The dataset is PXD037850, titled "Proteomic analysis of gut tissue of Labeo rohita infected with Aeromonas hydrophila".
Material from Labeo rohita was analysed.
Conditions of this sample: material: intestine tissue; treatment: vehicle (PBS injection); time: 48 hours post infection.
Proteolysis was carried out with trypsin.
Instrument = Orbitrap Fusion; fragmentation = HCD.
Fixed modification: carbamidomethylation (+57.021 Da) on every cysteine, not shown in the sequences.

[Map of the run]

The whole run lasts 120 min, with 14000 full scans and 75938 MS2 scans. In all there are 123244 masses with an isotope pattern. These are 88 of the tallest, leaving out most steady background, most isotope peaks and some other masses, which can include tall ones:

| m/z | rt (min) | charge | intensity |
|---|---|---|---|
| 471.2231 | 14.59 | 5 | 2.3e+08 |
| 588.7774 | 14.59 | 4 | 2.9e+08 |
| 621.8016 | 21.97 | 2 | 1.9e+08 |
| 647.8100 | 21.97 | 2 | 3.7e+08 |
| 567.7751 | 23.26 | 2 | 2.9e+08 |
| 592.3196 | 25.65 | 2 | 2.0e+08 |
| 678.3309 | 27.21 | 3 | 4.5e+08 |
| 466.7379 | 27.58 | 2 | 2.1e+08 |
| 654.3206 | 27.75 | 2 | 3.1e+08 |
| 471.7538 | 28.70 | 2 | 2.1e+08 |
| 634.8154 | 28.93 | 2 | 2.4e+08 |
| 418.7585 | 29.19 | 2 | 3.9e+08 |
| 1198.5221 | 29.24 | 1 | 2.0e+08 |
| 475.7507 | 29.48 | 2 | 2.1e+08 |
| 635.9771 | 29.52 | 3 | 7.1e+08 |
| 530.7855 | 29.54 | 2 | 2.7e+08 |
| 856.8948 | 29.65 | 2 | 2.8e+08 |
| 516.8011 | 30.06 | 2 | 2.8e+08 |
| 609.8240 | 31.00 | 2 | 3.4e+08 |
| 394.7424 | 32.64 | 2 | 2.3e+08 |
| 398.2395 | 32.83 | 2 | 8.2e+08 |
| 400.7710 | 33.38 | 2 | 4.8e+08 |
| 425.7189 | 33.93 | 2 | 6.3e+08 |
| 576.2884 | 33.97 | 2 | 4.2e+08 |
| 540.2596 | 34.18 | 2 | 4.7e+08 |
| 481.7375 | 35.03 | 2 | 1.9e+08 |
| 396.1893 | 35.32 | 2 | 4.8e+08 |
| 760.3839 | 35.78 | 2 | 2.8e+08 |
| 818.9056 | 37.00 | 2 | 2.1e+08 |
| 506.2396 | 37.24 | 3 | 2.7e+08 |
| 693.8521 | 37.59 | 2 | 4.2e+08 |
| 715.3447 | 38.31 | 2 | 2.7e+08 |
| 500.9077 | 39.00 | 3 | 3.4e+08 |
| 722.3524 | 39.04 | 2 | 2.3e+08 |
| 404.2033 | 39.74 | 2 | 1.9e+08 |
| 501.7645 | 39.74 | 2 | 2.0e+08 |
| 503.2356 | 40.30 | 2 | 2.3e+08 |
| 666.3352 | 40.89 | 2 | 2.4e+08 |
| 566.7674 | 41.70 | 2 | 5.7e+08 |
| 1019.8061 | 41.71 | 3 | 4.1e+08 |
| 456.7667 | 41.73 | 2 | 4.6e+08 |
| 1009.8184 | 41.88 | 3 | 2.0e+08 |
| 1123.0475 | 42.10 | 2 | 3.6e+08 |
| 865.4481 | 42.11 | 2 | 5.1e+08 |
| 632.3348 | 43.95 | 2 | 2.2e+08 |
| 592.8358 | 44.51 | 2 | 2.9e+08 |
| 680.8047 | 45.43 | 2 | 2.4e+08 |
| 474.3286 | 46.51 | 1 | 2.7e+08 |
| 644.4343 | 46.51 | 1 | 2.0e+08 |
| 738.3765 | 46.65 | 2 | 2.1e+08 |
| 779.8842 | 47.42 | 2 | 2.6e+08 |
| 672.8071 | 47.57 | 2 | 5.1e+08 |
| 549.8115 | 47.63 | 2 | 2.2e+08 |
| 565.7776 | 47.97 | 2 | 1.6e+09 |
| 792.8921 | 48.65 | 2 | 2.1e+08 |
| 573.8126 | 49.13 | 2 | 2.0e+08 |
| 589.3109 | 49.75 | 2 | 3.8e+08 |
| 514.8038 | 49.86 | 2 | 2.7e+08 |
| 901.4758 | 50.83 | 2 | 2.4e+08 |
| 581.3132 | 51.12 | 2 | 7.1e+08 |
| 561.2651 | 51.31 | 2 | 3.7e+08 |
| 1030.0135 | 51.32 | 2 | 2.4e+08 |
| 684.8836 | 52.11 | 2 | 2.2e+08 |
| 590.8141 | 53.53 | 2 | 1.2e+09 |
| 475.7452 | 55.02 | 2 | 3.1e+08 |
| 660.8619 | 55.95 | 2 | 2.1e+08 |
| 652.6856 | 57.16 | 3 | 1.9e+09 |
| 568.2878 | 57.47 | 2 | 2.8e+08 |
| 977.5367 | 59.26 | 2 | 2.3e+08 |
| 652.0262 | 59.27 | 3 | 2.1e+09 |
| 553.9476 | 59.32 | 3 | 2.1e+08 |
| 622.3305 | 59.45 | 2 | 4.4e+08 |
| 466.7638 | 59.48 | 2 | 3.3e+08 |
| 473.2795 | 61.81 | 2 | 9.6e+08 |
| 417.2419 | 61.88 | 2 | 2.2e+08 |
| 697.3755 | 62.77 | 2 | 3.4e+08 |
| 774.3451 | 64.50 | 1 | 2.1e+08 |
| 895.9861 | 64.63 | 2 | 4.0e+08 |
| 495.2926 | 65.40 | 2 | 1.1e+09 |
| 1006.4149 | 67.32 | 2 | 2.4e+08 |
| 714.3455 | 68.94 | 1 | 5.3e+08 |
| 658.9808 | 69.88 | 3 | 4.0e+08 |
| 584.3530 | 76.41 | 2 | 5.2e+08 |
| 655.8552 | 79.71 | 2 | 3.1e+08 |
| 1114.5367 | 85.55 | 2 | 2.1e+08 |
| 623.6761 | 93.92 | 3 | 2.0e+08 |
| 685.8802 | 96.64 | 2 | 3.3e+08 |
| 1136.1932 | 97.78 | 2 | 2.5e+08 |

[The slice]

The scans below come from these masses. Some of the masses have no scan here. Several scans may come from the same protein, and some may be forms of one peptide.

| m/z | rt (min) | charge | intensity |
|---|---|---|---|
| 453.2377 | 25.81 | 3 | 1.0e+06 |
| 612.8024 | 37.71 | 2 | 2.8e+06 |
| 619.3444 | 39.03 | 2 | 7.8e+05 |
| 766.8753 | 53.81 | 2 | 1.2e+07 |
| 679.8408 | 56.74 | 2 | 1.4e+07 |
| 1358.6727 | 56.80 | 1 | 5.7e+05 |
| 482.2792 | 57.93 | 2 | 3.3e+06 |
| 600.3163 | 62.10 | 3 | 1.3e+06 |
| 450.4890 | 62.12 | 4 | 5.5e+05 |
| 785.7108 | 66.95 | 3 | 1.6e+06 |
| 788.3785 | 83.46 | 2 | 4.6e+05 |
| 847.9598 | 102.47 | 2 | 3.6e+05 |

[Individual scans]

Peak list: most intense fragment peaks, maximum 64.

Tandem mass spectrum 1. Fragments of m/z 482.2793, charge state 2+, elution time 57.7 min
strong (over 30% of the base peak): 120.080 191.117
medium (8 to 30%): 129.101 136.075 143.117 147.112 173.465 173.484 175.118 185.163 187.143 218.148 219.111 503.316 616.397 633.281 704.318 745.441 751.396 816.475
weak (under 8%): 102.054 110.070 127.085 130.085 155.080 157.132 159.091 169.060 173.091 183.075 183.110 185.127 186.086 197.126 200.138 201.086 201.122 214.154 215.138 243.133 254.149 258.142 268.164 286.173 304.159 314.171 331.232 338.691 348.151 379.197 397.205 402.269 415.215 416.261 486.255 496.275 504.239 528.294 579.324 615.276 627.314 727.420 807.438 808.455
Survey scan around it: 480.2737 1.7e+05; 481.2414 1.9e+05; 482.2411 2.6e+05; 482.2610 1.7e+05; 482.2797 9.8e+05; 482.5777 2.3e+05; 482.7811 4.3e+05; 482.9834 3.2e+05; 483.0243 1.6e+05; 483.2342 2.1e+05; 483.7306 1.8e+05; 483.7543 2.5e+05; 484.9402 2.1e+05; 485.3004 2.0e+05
Best match: FAELTALAK (0.99)
Source protein: RNA helicase (ROHU_021878, A0A498N7N1)
Fragment annotation: y1+ = 147.112; y2+ = 218.148; y3+ = 331.232; y4+ = 402.269; y5+ = 503.316; y6+ = 616.397; y7+ = 745.441; y8+ = 816.475; b2+ = 219.111; b3+ = 348.151; y1-H2O+ = 129.101; y1-NH3+ = 130.085; y2-H2O+ = 200.138; y2-NH3+ = 201.122; a2+ = 191.117; internal-TA-H2O = 155.080; internal-AL-CO = 157.132; internal-TA = 173.091; internal-AE-H2O = 183.075; internal-AL = 185.127; internal-LT-CO = 187.143; internal-LT-H2O = 197.126; internal-AE = 201.086; internal-LT = 215.138; internal-EL = 243.133; internal-LTA-H2O = 268.164; internal-LTA = 286.173; internal-AEL = 314.171; internal-AELT = 415.215; imm. E = 102.054; imm. F = 120.080

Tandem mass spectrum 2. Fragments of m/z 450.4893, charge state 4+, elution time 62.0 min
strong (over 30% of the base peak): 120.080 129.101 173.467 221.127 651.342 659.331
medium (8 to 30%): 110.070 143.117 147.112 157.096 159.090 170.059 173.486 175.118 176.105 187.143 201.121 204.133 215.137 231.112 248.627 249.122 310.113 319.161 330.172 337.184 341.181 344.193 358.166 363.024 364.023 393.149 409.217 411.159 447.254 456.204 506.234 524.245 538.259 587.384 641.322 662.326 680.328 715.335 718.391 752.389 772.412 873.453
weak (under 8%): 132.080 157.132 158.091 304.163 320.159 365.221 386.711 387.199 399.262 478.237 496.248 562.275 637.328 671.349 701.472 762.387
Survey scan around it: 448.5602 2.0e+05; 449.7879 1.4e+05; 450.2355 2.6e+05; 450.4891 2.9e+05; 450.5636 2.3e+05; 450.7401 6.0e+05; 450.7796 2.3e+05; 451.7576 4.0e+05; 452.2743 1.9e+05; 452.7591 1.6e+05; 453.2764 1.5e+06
Best match: DGHTIVGVFTIPDKDGK (0.99)
Source protein: RNA helicase (ROHU_021878, A0A498N7N1)
Fragment annotation: y1+ = 147.112; y2+ = 204.133; y3+ = 319.161; y4+ = 447.254; y5+ = 562.275; y6+ = 659.331; y6++ = 330.172; y7+ = 772.412; y7++ = 386.711; y8+ = 873.453; b3+ = 310.113; b4+ = 411.159; b5+ = 524.245; b7+ = 680.328; y1-H2O+ = 129.101; y6-H2O+ = 641.322; b4-H2O+ = 393.149; b5-H2O+ = 506.234; b7-H2O+ = 662.326; a5+ = 496.248; internal-GVF = 304.163; internal-PDK = 341.181; internal-GHTI = 409.217; internal-PDKD = 456.204; imm. H = 110.070; imm. F = 120.080

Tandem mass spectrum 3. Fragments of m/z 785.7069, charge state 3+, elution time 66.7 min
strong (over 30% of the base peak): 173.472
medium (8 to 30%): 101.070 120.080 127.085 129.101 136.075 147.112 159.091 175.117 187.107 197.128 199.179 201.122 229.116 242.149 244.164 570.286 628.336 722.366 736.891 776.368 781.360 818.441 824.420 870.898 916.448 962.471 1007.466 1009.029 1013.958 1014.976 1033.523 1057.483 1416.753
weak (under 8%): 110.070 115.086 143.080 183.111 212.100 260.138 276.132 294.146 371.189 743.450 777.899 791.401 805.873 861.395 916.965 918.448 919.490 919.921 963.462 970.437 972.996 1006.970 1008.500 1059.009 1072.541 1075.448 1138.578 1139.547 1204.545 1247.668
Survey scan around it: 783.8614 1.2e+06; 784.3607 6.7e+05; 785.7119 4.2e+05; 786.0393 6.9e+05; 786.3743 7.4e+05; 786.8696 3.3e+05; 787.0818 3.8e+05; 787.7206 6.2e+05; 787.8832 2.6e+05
Best match: AAVSSTVELSEDEKQFAEQMR (0.90)
Source protein: RNA helicase (ROHU_021878, A0A498N7N1)
Fragment annotation: y1+ = 175.117; y6+ = 781.360; y13++ = 805.873; y15++ = 919.921; y16++ = 970.437; y17++ = 1013.958; y18++ = 1057.483; b2+ = 143.080; b3+ = 242.149; y14-H2O++ = 861.395; a2+ = 115.086; imm. Q = 101.070; imm. F = 120.080

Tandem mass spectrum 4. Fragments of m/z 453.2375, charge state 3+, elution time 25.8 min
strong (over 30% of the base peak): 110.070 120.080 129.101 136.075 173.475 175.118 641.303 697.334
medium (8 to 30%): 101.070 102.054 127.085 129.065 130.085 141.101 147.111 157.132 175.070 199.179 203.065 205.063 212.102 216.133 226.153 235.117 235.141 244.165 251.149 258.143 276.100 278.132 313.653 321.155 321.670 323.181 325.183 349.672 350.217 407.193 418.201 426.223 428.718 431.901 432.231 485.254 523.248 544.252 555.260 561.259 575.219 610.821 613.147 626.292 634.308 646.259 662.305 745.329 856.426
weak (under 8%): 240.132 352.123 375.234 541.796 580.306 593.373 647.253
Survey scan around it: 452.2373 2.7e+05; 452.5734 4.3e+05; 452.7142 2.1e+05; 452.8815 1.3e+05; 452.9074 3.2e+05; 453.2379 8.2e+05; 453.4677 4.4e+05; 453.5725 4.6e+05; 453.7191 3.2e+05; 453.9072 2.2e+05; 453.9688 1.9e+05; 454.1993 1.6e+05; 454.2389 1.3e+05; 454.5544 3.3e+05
Best match: M(+15.99)GALISKPHMEK (0.99)
Source protein: 4-trimethylaminobutyraldehyde dehydrogenase (ROHU_014846, A0A498NRW6)
Fragment annotation: y1+ = 147.111; y3+ = 407.193; y4+ = 544.252; y5+ = 641.303; y5++ = 321.155; y7+ = 856.426; y7++ = 428.718; y8++ = 485.254; y9++ = 541.796; b2+ = 205.063; b3+ = 276.100; y1-H2O+ = 129.101; y1-NH3+ = 130.085; y2-H2O+ = 258.143; b3-CH4SO+ = 212.102; b4-CH4SO+ = 325.183; prec-CH4SO+++ = 431.901; imm. E = 102.054; imm. H = 110.070; prec-CH4SO+++ isotope = 432.231

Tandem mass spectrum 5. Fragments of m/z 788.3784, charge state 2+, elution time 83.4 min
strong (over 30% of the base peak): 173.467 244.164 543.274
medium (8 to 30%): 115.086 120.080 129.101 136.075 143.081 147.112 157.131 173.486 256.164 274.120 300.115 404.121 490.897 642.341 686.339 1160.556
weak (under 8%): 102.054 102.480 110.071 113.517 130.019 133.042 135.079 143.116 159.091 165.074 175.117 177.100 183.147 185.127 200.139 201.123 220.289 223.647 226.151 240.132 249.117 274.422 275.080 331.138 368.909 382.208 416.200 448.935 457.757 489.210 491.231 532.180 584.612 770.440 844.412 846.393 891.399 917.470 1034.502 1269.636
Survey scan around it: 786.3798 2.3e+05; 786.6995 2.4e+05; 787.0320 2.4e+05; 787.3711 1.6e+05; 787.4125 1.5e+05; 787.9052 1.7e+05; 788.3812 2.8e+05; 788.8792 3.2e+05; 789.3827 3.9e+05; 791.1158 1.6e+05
Best match: (+43.01)-VLCGGEQFVPSDPK (0.85); something else (0.15)
Source protein: 4-trimethylaminobutyraldehyde dehydrogenase (ROHU_014846, A0A498NRW6)
Fragment annotation: y1+ = 147.112; y2+ = 244.164; y5+ = 543.274; y6+ = 642.341; y8+ = 917.470; y11+ = 1160.556; b1+ = 143.081; b2+ = 256.164; y1-H2O+ = 129.101; a1+ = 115.086; internal-CGG = 275.080; internal-PSD = 300.115; internal-CGGE = 404.121; imm. E = 102.054; imm. F = 120.080; imm. C(cam) = 133.042

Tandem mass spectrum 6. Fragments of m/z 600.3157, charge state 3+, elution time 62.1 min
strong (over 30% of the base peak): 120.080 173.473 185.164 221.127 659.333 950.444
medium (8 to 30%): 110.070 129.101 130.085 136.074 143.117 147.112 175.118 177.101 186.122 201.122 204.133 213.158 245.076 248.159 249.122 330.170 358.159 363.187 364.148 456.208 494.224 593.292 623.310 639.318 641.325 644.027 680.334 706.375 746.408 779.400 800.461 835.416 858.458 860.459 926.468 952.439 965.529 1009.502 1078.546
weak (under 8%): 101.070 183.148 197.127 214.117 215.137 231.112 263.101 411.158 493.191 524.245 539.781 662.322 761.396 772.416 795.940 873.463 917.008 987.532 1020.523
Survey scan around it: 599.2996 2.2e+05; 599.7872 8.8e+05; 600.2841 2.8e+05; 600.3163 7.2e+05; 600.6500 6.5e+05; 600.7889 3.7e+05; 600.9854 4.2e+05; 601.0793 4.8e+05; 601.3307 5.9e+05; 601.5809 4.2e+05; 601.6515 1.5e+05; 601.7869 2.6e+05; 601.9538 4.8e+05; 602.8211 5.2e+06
The same neutral mass as scan 2, at another charge and at about the same time. The peaks in common include scan 2's b5+, b7+, y1+, y2+, y6+, y6++, y7+ and y8+.
Best match: DGHTIVGVFTIPDKDGK (0.99)
Source protein: RNA helicase (ROHU_021878, A0A498N7N1)
Fragment annotation: y1+ = 147.112; y2+ = 204.133; y6+ = 659.333; y6++ = 330.170; y7+ = 772.416; y8+ = 873.463; y9+ = 1020.523; b4+ = 411.158; b5+ = 524.245; b6+ = 623.310; b7+ = 680.334; b8+ = 779.400; b9+ = 926.468; y1-H2O+ = 129.101; y1-NH3+ = 130.085; y2-H2O+ = 186.122; y6-H2O+ = 641.325; b7-H2O+ = 662.322; b8-H2O+ = 761.396; b10-H2O+ = 1009.502; internal-PDKD = 456.208; imm. H = 110.070; imm. F = 120.080
Further peaks fit a co-eluting peptide: TFDEIVMDTK, 2+, precursor 599.79. Ions: y2+ = 248.159; b2+ = 249.122; y3+ = 363.187; b3+ = 364.148; b4+ = 493.191; y4+ = 494.224; y5+ = 593.292; y6+ = 706.375; y7+ = 835.416; y8+ = 950.444

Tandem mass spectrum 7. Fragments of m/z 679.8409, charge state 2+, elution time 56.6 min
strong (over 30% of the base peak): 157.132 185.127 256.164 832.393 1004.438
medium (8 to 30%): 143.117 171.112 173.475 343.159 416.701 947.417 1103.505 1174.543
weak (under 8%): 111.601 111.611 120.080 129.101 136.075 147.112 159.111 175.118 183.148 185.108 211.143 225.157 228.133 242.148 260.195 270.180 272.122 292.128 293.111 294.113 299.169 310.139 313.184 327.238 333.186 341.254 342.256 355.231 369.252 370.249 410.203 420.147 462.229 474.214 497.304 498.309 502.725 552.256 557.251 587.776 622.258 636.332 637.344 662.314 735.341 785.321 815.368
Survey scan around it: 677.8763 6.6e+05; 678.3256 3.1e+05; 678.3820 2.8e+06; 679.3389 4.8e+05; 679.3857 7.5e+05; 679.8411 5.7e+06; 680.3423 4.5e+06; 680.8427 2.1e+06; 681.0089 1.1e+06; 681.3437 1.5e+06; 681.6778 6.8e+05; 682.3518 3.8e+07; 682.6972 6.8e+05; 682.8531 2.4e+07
Best match: AIAVGDPLCEGTR (0.99)
Source protein: 4-trimethylaminobutyraldehyde dehydrogenase (ROHU_014846, A0A498NRW6)
Fragment annotation: y1+ = 175.118; y3+ = 333.186; y4+ = 462.229; y5+ = 622.258; y6+ = 735.341; y7+ = 832.393; y7++ = 416.701; y8+ = 947.417; y8++ = 474.214; y9+ = 1004.438; y9++ = 502.725; y10+ = 1103.505; y10++ = 552.256; y11+ = 1174.543; y11++ = 587.776; b2+ = 185.127; b3+ = 256.164; b4+ = 355.231; y7-NH3+ = 815.368; a2+ = 157.132; a4+ = 327.238; internal-AV-CO = 143.117; internal-AV = 171.112; internal-PL-CO = 183.148; internal-PL = 211.143; internal-AVG = 228.133; internal-VGD = 272.122; internal-AVGD = 343.159

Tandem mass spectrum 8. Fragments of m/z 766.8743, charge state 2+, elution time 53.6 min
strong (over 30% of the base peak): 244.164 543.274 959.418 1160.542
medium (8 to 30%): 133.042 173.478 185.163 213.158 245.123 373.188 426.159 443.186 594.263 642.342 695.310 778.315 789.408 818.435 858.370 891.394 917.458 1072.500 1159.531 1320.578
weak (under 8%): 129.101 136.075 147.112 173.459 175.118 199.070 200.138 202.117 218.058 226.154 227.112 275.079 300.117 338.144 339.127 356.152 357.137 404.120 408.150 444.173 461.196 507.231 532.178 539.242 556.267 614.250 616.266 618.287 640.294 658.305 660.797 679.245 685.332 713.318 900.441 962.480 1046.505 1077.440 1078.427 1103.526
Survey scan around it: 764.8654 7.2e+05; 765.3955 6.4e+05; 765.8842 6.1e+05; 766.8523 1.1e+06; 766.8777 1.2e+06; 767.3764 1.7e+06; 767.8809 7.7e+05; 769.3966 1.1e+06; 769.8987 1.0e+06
Relative to scan 5, the neutral mass is about 43.01 Da lighter. The peaks in common include that scan's y1+, y2+, y5+, y6+, y8+ and y11+. Shifted by that mass: that scan's b2+ to 213.158.
Best match: VLCGGEQFVPSDPK (0.99)
Source protein: 4-trimethylaminobutyraldehyde dehydrogenase (ROHU_014846, A0A498NRW6)
Fragment annotation: y1+ = 147.112; y2+ = 244.164; y5+ = 543.274; y6+ = 642.342; y7+ = 789.408; y8+ = 917.458; y9+ = 1046.505; y10+ = 1103.526; y11+ = 1160.542; y12+ = 1320.578; y12++ = 660.797; b2+ = 213.158; b3+ = 373.188; b6+ = 616.266; b8+ = 891.394; y1-H2O+ = 129.101; y2-H2O+ = 226.154; y8-NH3+ = 900.441; a2+ = 185.163; internal-CG = 218.058; internal-CGG = 275.079; internal-PSD = 300.117; internal-CGGE = 404.120; imm. C(cam) = 133.042

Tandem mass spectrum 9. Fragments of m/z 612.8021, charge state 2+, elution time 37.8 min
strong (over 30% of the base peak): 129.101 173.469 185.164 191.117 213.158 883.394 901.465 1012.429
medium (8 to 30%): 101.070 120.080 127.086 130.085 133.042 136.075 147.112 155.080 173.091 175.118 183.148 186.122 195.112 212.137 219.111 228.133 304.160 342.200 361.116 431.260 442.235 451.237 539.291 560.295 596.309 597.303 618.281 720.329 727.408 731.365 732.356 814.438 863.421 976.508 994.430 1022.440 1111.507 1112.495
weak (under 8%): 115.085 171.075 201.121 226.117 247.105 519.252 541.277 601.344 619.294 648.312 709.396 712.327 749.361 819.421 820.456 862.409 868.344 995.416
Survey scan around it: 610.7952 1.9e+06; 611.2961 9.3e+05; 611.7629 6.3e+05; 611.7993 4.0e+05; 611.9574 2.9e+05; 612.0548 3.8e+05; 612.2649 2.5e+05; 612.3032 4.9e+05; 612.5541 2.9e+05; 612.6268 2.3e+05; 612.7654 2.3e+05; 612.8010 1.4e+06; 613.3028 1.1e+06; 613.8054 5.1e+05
Best match: LVEYCEQGVK (0.99)
Source protein: RNA helicase (ROHU_021878, A0A498N7N1)
Fragment annotation: y1+ = 147.112; y4+ = 431.260; y5+ = 560.295; y6+ = 720.329; y7+ = 883.394; y8+ = 1012.429; y9+ = 1111.507; b2+ = 213.158; b3+ = 342.200; y1-H2O+ = 129.101; y1-NH3+ = 130.085; y8-H2O+ = 994.430; y8-NH3+ = 995.416; a2+ = 185.164; imm. Q = 101.070; imm. C(cam) = 133.042; imm. Y = 136.075

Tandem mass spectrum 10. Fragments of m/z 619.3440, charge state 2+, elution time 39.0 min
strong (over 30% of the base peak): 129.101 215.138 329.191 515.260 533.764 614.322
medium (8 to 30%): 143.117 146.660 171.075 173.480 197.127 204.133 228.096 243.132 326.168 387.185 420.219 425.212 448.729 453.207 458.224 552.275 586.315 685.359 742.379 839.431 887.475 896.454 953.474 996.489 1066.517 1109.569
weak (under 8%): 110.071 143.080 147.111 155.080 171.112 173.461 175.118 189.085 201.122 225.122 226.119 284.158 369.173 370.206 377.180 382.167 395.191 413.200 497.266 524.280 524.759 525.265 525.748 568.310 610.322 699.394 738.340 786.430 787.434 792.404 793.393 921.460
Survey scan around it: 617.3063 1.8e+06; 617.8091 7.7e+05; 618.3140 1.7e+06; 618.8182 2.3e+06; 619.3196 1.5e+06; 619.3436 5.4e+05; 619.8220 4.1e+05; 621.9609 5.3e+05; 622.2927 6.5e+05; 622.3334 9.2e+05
Best match: KLGFTGSTEIGK (0.90)
Source protein: RNA helicase (ROHU_021878, A0A498N7N1)
Fragment annotation: y1+ = 147.111; y2+ = 204.133; y8+ = 792.404; y10+ = 996.489; y11+ = 1109.569; b9+ = 921.460; y1-H2O+ = 129.101

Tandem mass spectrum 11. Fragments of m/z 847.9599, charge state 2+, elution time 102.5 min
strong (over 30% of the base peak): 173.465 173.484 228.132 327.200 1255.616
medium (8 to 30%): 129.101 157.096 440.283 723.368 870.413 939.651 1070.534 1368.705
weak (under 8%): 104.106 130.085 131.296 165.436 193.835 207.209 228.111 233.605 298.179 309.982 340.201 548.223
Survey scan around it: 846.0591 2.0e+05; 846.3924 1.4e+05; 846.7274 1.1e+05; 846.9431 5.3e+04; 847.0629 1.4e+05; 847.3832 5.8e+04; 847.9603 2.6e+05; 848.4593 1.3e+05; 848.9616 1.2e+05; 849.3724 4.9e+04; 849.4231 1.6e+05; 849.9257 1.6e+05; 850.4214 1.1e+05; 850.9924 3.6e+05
Best match: (+43.01)-IAVIGQSLFGQEVYK (0.40); something else (0.60)
Source protein: RNA helicase (ROHU_021878, A0A498N7N1), if the peptide is right
Fragment annotation: y9+ = 1070.534; y11+ = 1255.616; y12+ = 1368.705; b1+ = 157.096; b2+ = 228.132; b3+ = 327.200; b4+ = 440.283; y1-NH3+ = 130.085; a1+ = 129.101

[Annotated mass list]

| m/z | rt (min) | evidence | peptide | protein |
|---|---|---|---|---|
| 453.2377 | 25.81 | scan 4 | M(+15.99)GALISKPHMEK | 4-trimethylaminobutyraldehyde dehydrogenase (A0A498NRW6) |
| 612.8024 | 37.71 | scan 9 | LVEYCEQGVK | RNA helicase (A0A498N7N1) |
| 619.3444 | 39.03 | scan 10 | KLGFTGSTEIGK | RNA helicase (A0A498N7N1) |
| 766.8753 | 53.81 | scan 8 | VLCGGEQFVPSDPK | 4-trimethylaminobutyraldehyde dehydrogenase (A0A498NRW6) |
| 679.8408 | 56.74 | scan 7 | AIAVGDPLCEGTR | 4-trimethylaminobutyraldehyde dehydrogenase (A0A498NRW6) |
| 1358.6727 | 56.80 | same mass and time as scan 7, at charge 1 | AIAVGDPLCEGTR | 4-trimethylaminobutyraldehyde dehydrogenase (A0A498NRW6) |
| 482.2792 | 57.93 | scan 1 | FAELTALAK | RNA helicase (A0A498N7N1) |
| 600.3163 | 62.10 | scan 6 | DGHTIVGVFTIPDKDGK | RNA helicase (A0A498N7N1) |
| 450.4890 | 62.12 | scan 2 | DGHTIVGVFTIPDKDGK | RNA helicase (A0A498N7N1) |
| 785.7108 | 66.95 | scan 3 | AAVSSTVELSEDEKQFAEQMR | RNA helicase (A0A498N7N1) |
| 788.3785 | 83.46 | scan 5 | (+43.01)-VLCGGEQFVPSDPK | 4-trimethylaminobutyraldehyde dehydrogenase (A0A498NRW6) |
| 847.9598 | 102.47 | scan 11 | (+43.01)-IAVIGQSLFGQEVYK (only a guess) | RNA helicase (A0A498N7N1), if the peptide is right |

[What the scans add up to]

- Scans 1, 2, 3, 6, 9 and 10: 5 peptides of RNA helicase (ROHU_021878, A0A498N7N1). These scans cover residues 54-70, 194-214, 463-471, 499-510 and 579-588 of its 1368 residues. Scan 11 may belong here too.
- Scans 4, 5, 7 and 8: 3 peptides of 4-trimethylaminobutyraldehyde dehydrogenase (ROHU_014846, A0A498NRW6). These scans cover residues 328-352 and 367-380 of its 508 residues.